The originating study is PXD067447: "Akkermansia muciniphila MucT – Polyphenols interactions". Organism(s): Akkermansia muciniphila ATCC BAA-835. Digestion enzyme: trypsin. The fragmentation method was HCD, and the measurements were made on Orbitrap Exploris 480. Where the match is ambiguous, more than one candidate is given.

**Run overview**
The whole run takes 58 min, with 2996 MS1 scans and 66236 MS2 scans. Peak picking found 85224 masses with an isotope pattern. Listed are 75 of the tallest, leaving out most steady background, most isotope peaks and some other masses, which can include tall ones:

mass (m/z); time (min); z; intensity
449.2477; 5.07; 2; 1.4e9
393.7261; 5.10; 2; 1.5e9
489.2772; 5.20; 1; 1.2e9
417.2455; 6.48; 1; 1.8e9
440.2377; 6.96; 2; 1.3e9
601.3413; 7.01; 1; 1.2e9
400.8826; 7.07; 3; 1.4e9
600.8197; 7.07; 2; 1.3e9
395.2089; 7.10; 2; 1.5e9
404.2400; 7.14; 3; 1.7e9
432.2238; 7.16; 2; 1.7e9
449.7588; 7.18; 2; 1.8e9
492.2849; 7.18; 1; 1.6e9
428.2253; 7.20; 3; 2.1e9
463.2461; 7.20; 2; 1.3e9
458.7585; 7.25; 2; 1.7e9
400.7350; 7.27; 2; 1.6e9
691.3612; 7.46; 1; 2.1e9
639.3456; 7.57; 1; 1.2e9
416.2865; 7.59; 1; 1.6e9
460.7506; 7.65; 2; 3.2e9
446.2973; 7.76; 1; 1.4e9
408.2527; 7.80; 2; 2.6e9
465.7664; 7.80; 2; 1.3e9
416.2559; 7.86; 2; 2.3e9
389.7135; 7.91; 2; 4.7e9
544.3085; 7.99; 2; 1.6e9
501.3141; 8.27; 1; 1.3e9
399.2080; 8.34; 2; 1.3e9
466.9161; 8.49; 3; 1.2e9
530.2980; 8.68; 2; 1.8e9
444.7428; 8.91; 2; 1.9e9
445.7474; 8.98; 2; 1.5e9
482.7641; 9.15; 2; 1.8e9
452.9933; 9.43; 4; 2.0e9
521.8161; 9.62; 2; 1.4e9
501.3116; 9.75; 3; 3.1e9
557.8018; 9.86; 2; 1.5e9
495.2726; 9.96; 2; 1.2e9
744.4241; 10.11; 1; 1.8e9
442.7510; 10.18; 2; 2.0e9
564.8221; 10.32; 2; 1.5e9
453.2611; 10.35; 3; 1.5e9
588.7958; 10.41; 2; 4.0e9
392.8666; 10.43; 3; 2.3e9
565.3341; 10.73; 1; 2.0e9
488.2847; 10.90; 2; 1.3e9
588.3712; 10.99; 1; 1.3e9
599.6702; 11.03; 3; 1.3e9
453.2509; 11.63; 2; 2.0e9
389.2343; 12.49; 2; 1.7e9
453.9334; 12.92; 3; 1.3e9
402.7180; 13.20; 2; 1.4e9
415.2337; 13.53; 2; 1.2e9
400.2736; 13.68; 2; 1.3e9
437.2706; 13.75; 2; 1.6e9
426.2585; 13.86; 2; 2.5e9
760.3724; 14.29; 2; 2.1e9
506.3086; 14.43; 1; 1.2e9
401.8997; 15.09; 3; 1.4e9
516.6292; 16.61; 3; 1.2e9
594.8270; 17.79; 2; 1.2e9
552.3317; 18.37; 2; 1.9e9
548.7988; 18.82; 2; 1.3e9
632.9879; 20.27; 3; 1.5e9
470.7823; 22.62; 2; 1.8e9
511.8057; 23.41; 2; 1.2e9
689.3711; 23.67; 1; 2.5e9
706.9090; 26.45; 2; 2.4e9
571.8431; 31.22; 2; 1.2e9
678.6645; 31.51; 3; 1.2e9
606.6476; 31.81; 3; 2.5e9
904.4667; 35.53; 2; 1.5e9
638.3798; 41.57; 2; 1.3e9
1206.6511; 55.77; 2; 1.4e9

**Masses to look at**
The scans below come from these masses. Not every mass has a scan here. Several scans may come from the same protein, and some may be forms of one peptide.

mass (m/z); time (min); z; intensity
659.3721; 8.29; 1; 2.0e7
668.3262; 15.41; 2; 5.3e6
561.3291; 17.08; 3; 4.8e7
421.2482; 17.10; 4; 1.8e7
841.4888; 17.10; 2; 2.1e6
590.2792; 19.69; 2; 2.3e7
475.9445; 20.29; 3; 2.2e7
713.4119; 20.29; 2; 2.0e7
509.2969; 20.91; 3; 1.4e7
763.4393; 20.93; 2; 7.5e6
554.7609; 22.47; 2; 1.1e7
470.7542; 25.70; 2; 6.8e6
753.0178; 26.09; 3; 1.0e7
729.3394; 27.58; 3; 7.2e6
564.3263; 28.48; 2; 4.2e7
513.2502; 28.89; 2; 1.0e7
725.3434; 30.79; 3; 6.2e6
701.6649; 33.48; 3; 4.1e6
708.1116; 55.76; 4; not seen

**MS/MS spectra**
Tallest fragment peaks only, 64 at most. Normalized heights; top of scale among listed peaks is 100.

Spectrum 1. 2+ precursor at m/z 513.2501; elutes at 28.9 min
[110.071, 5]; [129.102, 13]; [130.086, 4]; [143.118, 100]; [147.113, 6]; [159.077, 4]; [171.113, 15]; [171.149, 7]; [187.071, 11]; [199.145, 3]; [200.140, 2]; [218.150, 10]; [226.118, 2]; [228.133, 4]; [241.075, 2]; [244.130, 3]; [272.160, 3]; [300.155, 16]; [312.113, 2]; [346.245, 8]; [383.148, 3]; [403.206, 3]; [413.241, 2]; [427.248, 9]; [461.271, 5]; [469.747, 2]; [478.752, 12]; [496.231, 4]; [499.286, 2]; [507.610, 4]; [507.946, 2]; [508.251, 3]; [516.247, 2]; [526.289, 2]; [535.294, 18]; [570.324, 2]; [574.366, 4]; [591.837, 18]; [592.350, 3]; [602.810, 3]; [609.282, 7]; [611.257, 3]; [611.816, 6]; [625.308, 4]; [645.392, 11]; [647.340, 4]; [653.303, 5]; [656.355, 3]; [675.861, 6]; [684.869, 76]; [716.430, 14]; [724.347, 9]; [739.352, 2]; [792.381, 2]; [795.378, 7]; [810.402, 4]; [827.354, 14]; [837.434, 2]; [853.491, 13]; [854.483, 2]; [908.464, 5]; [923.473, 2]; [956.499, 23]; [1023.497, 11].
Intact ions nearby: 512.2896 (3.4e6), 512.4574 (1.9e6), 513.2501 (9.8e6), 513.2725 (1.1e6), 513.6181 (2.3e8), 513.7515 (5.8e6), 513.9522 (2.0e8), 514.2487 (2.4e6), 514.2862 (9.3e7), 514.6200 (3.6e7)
Candidate: VVSMPSFCR [90%]
Peak labels: y5 609.282; y7 827.354; b2 199.145; a2 171.149
Probable co-eluting peptide: GIGEILCHAAIDKAK [z=3] - y1 147.113; b2 171.113; y2 218.150; b3 228.133; y3 346.245; y4 461.271; y6 645.392; y7 716.430; y8 853.491; y9 956.499

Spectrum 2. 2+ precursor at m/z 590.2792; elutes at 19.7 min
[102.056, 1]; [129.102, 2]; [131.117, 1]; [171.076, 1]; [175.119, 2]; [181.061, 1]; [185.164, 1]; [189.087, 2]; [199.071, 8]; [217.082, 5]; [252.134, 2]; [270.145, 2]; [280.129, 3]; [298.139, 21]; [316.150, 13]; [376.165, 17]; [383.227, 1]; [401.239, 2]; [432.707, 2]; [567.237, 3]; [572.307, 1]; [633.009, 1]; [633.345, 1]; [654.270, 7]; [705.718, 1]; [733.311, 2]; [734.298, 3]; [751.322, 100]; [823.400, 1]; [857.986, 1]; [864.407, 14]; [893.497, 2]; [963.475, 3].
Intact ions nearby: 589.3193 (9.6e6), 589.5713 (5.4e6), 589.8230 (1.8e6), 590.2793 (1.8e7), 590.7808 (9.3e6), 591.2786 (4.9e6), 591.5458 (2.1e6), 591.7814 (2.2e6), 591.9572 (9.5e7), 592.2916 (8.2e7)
Candidate: ESVLPSSC[Propionamide]MR [70%]; else anything else [30%]
Peak labels: y1 175.119; y4 567.237; y5 654.270; y6 751.322; y6^2+ 376.165; y7 864.407; y7^2+ 432.707; y8 963.475; b2 217.082; b3 316.150; y6-18 733.311; y6-17 734.298; b2-18 199.071; b3-18 298.139; a1 102.056; a2 189.087

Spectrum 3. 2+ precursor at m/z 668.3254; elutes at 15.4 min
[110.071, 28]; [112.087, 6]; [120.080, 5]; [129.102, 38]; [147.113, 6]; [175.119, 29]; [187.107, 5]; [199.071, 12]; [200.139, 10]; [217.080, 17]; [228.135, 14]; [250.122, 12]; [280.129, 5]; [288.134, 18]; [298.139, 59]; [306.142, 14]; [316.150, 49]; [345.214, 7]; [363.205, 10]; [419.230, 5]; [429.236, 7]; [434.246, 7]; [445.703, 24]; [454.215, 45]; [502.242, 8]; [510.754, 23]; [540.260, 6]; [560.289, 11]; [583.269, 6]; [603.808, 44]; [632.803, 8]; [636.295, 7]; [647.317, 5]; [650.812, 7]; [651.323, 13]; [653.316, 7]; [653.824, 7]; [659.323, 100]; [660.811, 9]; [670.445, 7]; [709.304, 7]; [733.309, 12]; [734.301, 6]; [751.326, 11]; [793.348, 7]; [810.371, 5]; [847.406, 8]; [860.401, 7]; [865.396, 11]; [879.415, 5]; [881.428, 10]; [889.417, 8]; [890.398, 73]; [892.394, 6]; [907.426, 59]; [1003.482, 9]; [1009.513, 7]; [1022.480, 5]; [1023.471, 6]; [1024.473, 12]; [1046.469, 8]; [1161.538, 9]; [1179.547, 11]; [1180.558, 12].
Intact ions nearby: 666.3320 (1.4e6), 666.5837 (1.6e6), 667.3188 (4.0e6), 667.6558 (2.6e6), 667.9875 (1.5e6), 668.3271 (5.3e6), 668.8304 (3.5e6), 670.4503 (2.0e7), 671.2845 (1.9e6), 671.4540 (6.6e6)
Candidate: ESVLPSSC[Propionamide]MRR [35%]; else anything else [65%]
Peak labels: y1 175.119; y6 810.371; y7 907.426; y7^2+ 454.215; y8^2+ 510.754; y9^2+ 560.289; y10^2+ 603.808; b2 217.080; b3 316.150; b4 429.236; b10 1161.538; y6-17 793.348; y7-18 889.417; y7-17 890.398; y7-17^2+ 445.703; y8-17 1003.482; y8-17^2+ 502.242; b2-18 199.071; b3-18 298.139; parent-18^2+ 659.323; int(SV) 187.107; int(PSSC[Propionamide]MR) 733.309; imm(R-17) 112.087

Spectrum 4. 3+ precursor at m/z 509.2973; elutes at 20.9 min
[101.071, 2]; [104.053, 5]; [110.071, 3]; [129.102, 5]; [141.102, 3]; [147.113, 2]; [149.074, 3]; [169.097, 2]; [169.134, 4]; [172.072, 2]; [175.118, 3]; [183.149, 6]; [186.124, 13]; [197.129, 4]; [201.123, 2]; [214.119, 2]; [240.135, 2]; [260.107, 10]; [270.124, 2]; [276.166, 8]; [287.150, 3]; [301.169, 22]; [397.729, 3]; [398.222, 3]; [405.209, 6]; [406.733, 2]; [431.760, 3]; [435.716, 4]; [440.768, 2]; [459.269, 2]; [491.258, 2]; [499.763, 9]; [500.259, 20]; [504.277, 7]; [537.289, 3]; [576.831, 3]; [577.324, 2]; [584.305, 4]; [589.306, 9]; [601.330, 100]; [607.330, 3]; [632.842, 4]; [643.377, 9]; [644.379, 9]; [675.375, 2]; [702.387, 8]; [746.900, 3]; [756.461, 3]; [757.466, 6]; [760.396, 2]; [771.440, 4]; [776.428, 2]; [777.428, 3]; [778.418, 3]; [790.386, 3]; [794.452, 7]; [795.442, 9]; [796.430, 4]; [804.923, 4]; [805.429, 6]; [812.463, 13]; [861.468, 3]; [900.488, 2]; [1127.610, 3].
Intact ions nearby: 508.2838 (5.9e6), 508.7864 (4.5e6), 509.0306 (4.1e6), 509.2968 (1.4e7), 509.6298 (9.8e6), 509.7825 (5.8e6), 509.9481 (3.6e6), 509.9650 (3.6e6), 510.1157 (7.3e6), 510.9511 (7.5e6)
Candidate: QKVATLNGIPVETR [99%]
Peak labels: y1 175.118; y2 276.166; y3 405.209; y4 504.277; y5 601.330; y5^2+ 301.169; y7 771.440; b8 812.463; b8^2+ 406.733; y5-17 584.305; b2-17 240.135; b8-18 794.452; b8-17 795.442; b8-18^2+ 397.729; b8-17^2+ 398.222; a1 101.071; int(PV-28) 169.134; int(NG) 172.072; int(PV) 197.129

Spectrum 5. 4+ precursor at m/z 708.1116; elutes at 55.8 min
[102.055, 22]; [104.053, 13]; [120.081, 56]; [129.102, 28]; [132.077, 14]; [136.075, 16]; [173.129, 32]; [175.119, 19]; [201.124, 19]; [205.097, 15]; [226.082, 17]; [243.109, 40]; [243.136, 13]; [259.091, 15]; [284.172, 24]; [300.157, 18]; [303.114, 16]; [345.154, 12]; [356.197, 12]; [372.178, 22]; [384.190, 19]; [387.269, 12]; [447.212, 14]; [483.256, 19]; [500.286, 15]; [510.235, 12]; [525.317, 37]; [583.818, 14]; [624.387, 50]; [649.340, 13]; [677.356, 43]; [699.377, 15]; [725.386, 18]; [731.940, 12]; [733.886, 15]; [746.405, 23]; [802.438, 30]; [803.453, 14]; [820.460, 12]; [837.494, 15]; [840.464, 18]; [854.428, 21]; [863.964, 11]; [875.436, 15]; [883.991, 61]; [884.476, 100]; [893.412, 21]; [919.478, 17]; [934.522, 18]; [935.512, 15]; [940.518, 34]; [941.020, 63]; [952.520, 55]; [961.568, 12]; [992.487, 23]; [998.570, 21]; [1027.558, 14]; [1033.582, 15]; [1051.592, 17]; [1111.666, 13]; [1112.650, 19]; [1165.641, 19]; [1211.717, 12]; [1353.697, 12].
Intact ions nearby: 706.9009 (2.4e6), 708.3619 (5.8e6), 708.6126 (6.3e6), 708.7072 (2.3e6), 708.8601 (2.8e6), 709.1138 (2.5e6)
Candidate: FGFSAPGTQVLEELGMNVDNVVAAVHK [99%]
Peak labels: y2 284.172; y5 525.317; y6 624.387; y8 837.494; y9 952.520; y10 1051.592; y11 1165.641; y13 1353.697; y13^2+ 677.356; y14^2+ 733.886; y17^2+ 919.478; b2 205.097; b5 510.235; b9 893.412; b10 992.487; y1-18 129.102; y8-17 820.460; y9-18 934.522; y10-18 1033.582; y14-17^2+ 725.386; y16-17^2+ 854.428; int(ELG) 300.157; int(GMN) 303.114; int(LEE) 372.178; int(PGTQ) 384.190; int(PGTQV) 483.256; imm(E) 102.055; imm(M) 104.053; imm(F) 120.081

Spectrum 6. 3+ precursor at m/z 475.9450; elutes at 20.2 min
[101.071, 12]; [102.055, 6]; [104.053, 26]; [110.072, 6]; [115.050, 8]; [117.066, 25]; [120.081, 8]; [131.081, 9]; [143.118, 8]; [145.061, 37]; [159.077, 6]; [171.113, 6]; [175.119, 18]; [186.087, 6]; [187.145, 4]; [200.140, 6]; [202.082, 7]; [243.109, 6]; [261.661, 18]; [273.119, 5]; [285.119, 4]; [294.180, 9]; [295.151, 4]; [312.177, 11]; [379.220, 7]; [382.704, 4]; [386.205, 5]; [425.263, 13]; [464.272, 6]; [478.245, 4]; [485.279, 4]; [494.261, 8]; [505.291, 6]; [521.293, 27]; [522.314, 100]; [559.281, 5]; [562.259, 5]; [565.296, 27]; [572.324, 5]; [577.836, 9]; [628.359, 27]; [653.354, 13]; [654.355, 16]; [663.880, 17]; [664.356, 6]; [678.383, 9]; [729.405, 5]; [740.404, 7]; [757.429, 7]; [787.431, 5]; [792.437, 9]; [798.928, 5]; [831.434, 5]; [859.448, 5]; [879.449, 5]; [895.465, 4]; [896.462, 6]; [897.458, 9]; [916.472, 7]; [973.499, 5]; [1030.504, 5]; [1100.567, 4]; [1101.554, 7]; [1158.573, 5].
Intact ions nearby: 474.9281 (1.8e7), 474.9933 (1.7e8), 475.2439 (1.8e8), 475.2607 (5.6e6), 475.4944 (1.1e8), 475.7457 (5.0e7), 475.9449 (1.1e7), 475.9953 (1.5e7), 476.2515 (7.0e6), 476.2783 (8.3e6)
Candidate: VATLNGIPVETRR [99%]
Peak labels: y1 175.119; y6 757.429; y6^2+ 379.220; y8^2+ 464.272; y9^2+ 521.293; y10^2+ 577.836; y11^2+ 628.359; y12^2+ 663.880; b2 171.113; y6-17 740.404; a2 143.118; imm(E) 102.055
Probable co-eluting peptide: ASNIAAEFK [z=2] - b2 159.077; b3 273.119; y2 294.180; b4 386.205; y4 494.261; y5 565.296; y6 678.383

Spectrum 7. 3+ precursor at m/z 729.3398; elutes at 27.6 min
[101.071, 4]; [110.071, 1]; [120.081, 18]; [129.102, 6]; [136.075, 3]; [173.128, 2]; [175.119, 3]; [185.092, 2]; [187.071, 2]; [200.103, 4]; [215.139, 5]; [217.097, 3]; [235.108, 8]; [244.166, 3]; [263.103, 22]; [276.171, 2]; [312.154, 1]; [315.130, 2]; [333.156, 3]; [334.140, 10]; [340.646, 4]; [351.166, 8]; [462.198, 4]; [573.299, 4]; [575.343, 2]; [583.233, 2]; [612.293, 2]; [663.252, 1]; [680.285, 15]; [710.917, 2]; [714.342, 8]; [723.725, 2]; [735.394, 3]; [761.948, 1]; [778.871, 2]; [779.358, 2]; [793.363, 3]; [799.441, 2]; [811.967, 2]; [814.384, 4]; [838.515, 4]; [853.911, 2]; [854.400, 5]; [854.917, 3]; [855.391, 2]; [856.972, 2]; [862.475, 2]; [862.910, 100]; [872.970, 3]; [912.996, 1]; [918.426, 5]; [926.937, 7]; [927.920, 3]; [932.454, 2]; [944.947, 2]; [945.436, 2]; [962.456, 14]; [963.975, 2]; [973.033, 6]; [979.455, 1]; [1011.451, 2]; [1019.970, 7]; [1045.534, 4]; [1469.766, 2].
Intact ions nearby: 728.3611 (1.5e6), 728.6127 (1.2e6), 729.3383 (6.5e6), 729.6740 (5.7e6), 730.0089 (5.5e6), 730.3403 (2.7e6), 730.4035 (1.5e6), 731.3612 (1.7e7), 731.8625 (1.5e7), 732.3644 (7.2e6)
Candidate: FDAQPAEYRESVLPSSCMR [99%]
Peak labels: y1 175.119; y5 583.233; y6 680.285; y6^2+ 340.646; y7 793.363; y12^2+ 714.342; y13^2+ 778.871; y14^2+ 814.384; y15^2+ 862.910; y16^2+ 926.937; y17^2+ 962.456; y18^2+ 1019.970; b2 263.103; b3 334.140; b4 462.198; y6-17 663.252; y15-18^2+ 853.911; y15-17^2+ 854.400; y16-17^2+ 918.426; y18-17^2+ 1011.451; a2 235.108; int(PS) 185.092; int(DA) 187.071; int(AQ) 200.103; int(DAQ) 315.130; imm(Q) 101.071; imm(F) 120.081; imm(Y) 136.075

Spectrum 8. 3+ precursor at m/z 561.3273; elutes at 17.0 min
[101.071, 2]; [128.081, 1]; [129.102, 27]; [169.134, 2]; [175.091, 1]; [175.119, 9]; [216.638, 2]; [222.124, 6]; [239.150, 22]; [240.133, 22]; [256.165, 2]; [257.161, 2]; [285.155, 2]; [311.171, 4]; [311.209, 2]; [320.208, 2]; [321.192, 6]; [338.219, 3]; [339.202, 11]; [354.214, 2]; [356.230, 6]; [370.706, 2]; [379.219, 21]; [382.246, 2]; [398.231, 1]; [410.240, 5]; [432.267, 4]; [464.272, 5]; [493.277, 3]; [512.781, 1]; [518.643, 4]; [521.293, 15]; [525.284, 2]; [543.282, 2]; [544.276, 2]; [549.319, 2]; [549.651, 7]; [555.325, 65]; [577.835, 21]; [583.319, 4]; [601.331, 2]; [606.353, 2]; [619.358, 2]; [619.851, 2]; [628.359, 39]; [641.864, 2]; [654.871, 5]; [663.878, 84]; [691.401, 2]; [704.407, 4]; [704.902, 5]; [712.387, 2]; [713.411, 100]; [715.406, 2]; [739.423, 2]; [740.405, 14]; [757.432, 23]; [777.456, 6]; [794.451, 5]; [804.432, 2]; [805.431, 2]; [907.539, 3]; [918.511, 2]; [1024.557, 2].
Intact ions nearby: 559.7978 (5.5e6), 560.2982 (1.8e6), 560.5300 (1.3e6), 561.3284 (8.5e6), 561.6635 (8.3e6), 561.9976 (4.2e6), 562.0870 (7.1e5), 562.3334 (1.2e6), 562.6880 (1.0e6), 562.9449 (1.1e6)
Relative to scan 4, this peptide measures about 156.09 Da heavier. Recurring here: that scan's y1. Moved by the same mass, divided by the ion's charge: that scan's y2 to 432.267 (y3 here), y5 to 757.432 (y6 here), y5^2+ to 379.219 (y6^2+ here).
Candidate: QKVATLNGIPVETRR [99%]
Peak labels: y1 175.119; y3 432.267; y3^2+ 216.638; y6 757.432; y6^2+ 379.219; y8^2+ 464.272; y9^2+ 521.293; y10^2+ 577.835; y11^2+ 628.359; y12^2+ 663.878; y13^2+ 713.411; y14^2+ 777.456; y14^3+ 518.643; b2 257.161; b3 356.230; y6-18 739.423; y6-17 740.405; y6-17^2+ 370.706; y9-17 1024.557; y9-17^2+ 512.781; y11-18^2+ 619.358; y11-17^2+ 619.851; y12-18^2+ 654.871; y13-18^2+ 704.407; y13-17^2+ 704.902; b2-18 239.150; b2-17 240.133; b3-18 338.219; b3-17 339.202; b4-17 410.240; b8-18 794.451; b9-18 907.539; a1 101.071; parent-18^3+ 555.325; int(LNG) 285.155; int(PVETR) 583.319

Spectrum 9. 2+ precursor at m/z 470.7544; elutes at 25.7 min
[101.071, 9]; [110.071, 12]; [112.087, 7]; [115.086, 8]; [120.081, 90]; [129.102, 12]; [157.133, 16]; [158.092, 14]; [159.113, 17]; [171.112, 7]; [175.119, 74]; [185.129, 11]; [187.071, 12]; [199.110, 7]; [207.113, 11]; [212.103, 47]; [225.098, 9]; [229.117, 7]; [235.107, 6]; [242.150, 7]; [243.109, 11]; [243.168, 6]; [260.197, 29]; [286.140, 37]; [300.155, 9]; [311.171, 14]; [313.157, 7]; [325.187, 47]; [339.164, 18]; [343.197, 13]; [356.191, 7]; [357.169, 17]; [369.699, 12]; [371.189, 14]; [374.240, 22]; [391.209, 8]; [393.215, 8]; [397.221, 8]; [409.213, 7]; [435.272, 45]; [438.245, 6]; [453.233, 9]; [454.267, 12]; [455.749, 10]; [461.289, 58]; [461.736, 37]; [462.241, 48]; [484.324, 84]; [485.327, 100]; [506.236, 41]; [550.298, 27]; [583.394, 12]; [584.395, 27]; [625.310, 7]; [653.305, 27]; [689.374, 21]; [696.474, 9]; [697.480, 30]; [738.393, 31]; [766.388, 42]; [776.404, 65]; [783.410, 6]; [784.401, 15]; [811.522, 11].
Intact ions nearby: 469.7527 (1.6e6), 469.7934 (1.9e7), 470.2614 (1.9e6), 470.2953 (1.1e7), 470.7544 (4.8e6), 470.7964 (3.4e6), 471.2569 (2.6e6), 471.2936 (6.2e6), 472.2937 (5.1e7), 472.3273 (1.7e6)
Candidate: no reliable match

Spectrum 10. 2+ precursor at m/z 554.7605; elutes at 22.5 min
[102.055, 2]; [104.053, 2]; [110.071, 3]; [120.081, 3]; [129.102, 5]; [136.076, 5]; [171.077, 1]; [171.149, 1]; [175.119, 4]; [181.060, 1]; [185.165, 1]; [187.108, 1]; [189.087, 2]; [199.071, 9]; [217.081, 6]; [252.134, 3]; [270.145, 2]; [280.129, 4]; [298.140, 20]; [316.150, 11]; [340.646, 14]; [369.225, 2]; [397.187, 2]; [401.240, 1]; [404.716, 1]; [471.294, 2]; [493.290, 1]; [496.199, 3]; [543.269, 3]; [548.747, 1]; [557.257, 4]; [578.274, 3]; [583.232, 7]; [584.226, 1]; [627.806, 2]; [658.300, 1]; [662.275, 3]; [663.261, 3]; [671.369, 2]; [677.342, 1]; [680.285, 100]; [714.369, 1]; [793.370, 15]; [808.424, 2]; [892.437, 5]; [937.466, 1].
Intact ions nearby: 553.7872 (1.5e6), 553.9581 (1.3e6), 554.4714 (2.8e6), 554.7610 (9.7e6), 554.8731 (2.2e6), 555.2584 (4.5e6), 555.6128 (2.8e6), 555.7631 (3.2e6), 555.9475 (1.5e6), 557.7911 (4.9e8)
Relative to scan 7, the neutral mass is about 1077.49 Da lighter. Shared peaks include that scan's y1, y5, y6, y6^2+ and y7.
Candidate: ESVLPSSCMR [99%]
Peak labels: y1 175.119; y4 496.199; y5 583.232; y6 680.285; y6^2+ 340.646; y7 793.370; y7^2+ 397.187; y8 892.437; b2 217.081; b3 316.150; y6-18 662.275; y6-17 663.261; b2-18 199.071; b3-18 298.140; a1 102.055; a2 189.087; int(SV) 187.108; imm(M) 104.053

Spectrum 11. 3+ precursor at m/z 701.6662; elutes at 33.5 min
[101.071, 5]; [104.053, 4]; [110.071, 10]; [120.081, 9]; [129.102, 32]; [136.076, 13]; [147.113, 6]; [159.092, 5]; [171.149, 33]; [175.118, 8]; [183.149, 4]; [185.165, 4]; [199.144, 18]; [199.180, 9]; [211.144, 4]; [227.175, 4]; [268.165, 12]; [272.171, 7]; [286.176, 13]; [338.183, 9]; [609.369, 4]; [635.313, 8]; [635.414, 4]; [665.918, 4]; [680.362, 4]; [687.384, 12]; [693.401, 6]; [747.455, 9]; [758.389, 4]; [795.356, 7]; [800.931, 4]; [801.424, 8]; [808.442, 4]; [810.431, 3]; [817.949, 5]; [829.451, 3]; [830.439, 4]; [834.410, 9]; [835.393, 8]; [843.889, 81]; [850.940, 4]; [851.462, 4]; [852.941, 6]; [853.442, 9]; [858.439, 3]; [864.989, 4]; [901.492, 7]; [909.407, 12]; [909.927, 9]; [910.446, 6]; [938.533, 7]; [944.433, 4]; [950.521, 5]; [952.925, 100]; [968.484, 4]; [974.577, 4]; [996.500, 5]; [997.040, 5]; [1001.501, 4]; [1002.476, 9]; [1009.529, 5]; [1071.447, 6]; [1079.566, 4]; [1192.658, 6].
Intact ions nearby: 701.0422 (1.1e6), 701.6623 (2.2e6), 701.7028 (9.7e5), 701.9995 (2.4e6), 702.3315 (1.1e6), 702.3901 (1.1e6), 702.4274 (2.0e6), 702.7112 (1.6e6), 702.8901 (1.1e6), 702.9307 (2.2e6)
Candidate: VVSMPSFCRFDAQPAEYR [99%]
Peak labels: y1 175.118; y2 338.183; y5 635.313; y7 834.410; y13^2+ 795.356; y14^2+ 843.889; y15^2+ 909.407; y16^2+ 952.925; b2 199.144; b3 286.176; b3-18 268.165; a2 171.149; imm(Q) 101.071; imm(M) 104.053; imm(F) 120.081; imm(Y) 136.076

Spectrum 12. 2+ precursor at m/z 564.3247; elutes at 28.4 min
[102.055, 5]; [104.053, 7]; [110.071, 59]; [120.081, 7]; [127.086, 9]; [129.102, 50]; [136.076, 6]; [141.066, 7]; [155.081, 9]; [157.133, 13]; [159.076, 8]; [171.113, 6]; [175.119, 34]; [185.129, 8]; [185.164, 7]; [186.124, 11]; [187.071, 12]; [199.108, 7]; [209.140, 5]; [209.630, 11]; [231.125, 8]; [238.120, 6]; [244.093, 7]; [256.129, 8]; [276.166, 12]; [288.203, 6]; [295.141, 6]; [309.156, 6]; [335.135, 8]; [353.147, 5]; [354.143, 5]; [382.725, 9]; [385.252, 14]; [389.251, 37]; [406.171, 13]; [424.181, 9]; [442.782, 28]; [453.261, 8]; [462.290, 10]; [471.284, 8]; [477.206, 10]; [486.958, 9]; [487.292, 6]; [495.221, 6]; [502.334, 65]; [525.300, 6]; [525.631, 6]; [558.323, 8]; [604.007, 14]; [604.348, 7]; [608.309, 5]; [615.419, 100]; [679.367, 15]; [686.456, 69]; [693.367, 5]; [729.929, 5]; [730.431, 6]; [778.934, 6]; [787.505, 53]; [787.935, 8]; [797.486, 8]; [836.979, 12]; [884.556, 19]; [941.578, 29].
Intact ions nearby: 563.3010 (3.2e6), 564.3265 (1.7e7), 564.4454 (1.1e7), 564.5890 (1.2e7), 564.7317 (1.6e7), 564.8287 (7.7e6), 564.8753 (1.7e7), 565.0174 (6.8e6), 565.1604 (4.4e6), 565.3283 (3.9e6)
Candidate: ADGPTALILTR [99%]
Peak labels: y1 175.119; y2 276.166; y3 389.251; y4 502.334; y5 615.419; y6 686.456; y7 787.505; y8 884.556; y8^2+ 442.782; y9 941.578; b2 187.071; b3 244.093; y7-18^2+ 385.252; y9-18^2+ 462.290; b5-18 424.181; b6-18 495.221; b7-18 608.309; a2 159.076; int(GP-28) 127.086; int(GP) 155.081; int(AL-28) 157.133; int(PT-28) 171.113; int(AL) 185.129; int(PT) 199.108; int(GPT-18) 238.120; int(GPT) 256.129

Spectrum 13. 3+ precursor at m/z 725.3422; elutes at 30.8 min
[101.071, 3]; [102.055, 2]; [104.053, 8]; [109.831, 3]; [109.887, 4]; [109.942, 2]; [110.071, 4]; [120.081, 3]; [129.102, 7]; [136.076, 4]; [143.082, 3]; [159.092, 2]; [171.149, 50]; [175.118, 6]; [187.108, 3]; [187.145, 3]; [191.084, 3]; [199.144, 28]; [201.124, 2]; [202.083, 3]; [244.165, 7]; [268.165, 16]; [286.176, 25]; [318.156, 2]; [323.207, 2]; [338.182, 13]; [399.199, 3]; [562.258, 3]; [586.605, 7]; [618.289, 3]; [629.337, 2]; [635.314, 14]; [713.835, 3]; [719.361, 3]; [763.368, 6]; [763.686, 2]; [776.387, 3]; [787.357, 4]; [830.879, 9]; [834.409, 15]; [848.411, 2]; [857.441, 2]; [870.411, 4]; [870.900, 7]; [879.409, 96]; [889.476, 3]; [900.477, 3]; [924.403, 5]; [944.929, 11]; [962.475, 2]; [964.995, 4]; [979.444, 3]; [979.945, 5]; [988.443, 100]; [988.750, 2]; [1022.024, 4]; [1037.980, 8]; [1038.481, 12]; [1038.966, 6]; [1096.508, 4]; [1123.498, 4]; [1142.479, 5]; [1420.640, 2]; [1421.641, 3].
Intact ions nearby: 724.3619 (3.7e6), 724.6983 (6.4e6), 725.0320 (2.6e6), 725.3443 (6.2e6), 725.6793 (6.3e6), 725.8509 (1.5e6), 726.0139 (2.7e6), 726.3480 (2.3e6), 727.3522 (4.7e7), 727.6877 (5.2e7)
Against scan 11, this peptide measures about 71.03 Da heavier. Shared peaks include scan 11's b2, b3, y1, y2, y5 and y7. Shifted by that mass, divided by the ion's charge: scan 11's y13^2+ to 830.879, y14^2+ to 879.409, y15^2+ to 944.929, y16^2+ to 988.443.
Candidate: VVSMPSFC[Propionamide]RFDAQPAEYR [70%]; else anything else [30%]
Peak labels: y1 175.118; y2 338.182; y5 635.314; y5^2+ 318.156; y6 763.368; y7 834.409; y9 1096.508; y11^2+ 713.835; y12^2+ 787.357; y13^2+ 830.879; y14^2+ 879.409; y15^2+ 944.929; y16^2+ 988.443; y17^2+ 1037.980; b2 199.144; b3 286.176; y5-17 618.289; y14-18^2+ 870.411; y14-17^2+ 870.900; y16-18^2+ 979.444; y16-17^2+ 979.945; b3-18 268.165; b4-18 399.199; a2 171.149; int(VS) 187.108; imm(Q) 101.071; imm(E) 102.055; imm(M) 104.053; imm(F) 120.081; imm(Y) 136.076; y17^2+ iso1 1038.481

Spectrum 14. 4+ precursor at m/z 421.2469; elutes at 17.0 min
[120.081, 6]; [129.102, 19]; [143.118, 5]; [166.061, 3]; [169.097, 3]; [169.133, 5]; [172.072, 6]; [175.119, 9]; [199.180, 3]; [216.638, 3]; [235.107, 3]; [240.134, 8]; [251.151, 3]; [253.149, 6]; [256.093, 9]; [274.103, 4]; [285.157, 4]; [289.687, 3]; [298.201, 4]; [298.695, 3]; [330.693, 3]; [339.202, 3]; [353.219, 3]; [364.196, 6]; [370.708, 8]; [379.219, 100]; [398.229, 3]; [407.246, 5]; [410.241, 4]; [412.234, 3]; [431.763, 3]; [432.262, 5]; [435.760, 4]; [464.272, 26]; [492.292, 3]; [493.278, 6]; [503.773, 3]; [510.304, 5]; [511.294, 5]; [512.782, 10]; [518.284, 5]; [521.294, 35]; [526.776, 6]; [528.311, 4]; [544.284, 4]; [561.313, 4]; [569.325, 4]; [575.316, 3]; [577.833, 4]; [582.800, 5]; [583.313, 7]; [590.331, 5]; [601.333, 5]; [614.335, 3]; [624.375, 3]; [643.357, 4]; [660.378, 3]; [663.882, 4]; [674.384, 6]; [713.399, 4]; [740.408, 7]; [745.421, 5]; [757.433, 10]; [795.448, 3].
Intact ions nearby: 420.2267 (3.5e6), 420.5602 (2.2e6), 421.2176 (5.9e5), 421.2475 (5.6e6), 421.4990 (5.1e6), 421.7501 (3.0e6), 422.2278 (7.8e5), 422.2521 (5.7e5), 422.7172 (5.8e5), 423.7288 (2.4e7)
Same neutral mass as scan 8, at another charge and at about the same time. Recurring here: scan 8's y3, y3^2+, y6, y6^2+, y8^2+, y9^2+, y10^2+ and y12^2+.
Candidate: QKVATLNGIPVETRR [99%]
Peak labels: y1 175.119; y3 432.262; y3^2+ 216.638; y4 561.313; y5 660.378; y5^2+ 330.693; y6 757.433; y6^2+ 379.219; y6^3+ 253.149; y7^2+ 435.760; y8^2+ 464.272; y9^2+ 521.294; y10^2+ 577.833; y12^2+ 663.882; b5 528.311; y4-17 544.284; y5-17 643.357; y6-17 740.408; y6-17^2+ 370.708; y9-17^2+ 512.782; y10-17^2+ 569.325; b2-17 240.134; b2-18^2+ 120.081; b3-17 339.202; b4-17 410.241; b5-18 510.304; b5-17 511.294; b6-17 624.375; b14-18^2+ 745.421; int(NG) 172.072; int(LNG) 285.157

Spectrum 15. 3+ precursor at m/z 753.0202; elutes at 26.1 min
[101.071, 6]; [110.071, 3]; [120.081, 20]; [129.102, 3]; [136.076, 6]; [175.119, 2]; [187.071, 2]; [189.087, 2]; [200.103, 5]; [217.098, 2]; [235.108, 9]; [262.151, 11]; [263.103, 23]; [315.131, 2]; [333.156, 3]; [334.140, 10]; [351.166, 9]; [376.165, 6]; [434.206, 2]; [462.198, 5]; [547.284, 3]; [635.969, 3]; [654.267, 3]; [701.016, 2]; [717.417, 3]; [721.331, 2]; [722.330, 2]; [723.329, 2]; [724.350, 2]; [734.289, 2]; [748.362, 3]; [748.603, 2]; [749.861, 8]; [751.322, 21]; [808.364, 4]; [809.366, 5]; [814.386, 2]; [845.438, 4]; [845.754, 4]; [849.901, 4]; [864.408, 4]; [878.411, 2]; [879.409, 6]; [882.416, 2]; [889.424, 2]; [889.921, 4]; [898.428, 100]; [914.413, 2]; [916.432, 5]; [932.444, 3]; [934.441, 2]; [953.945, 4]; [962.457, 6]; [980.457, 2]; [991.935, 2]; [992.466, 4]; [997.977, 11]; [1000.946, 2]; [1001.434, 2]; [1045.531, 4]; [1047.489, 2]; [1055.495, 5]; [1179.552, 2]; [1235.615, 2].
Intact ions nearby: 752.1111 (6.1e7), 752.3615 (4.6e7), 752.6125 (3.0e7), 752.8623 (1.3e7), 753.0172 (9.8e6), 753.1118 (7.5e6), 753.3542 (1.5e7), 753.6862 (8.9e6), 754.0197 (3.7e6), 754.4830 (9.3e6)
Relative to scan 7, this peptide measures about 71.04 Da heavier. Recurring here: scan 7's b2, b3, b4 and y1. Moved by the same mass, divided by the ion's charge: scan 7's y5 to 654.267, y6 to 751.322, y6^2+ to 376.165, y7 to 864.408, y12^2+ to 749.861.
Candidate: FDAQPAEYRESVLPSSC[Propionamide]MR [70%]; else anything else [30%]
Peak labels: y1 175.119; y5 654.267; y6 751.322; y6^2+ 376.165; y7 864.408; y10 1179.552; y12^2+ 749.861; y13^2+ 814.386; y14^2+ 849.901; y15^2+ 898.428; y16^2+ 962.457; y17^2+ 997.977; y18^2+ 1055.495; b2 263.103; b3 334.140; b4 462.198; b16^2+ 889.424; y6-17 734.289; y15-17^2+ 889.921; y16-17^2+ 953.945; a2 235.108; a4 434.206; int(DA) 187.071; int(AQ) 200.103; int(DAQ) 315.131; imm(Q) 101.071; imm(F) 120.081; imm(Y) 136.076

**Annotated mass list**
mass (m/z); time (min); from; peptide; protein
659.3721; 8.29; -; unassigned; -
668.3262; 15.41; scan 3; ESVLPSSC[Propionamide]MRR (only a guess); Transketolase (B2UNZ8), if the peptide is right
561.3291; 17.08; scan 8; QKVATLNGIPVETRR; Transketolase (B2UNZ8)
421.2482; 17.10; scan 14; QKVATLNGIPVETRR; Transketolase (B2UNZ8)
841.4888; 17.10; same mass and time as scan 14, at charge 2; QKVATLNGIPVETRR; Transketolase (B2UNZ8)
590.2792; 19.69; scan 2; ESVLPSSC[Propionamide]MR (uncertain); Transketolase (B2UNZ8), if the peptide is right
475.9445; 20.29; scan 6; VATLNGIPVETRR; Transketolase (B2UNZ8)
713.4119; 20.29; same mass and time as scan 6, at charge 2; VATLNGIPVETRR; Transketolase (B2UNZ8)
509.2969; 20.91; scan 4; QKVATLNGIPVETR; Transketolase (B2UNZ8)
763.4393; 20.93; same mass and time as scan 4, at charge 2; QKVATLNGIPVETR; Transketolase (B2UNZ8)
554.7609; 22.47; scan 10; ESVLPSSCMR; Transketolase (B2UNZ8)
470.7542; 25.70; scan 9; unassigned; -
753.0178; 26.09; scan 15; FDAQPAEYRESVLPSSC[Propionamide]MR (uncertain); Transketolase (B2UNZ8), if the peptide is right
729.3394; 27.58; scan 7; FDAQPAEYRESVLPSSCMR; Transketolase (B2UNZ8)
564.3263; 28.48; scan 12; ADGPTALILTR; Transketolase (B2UNZ8)
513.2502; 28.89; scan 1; VVSMPSFCR; Transketolase (B2UNZ8)
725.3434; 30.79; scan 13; VVSMPSFC[Propionamide]RFDAQPAEYR (uncertain); Transketolase (B2UNZ8), if the peptide is right
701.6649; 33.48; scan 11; VVSMPSFCRFDAQPAEYR; Transketolase (B2UNZ8)
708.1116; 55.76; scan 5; FGFSAPGTQVLEELGMNVDNVVAAVHK; Transketolase (B2UNZ8)

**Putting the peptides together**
- Scans 1, 4, 5, 6, 7, 8, 10, 11, 12 and 14: 9 peptides of Transketolase (Amuc_0530, B2UNZ8). These scans cover residues 523-548, 592-619 and 647-673 of its 677 residues. Scans 2, 3, 13 and 15 may belong here too.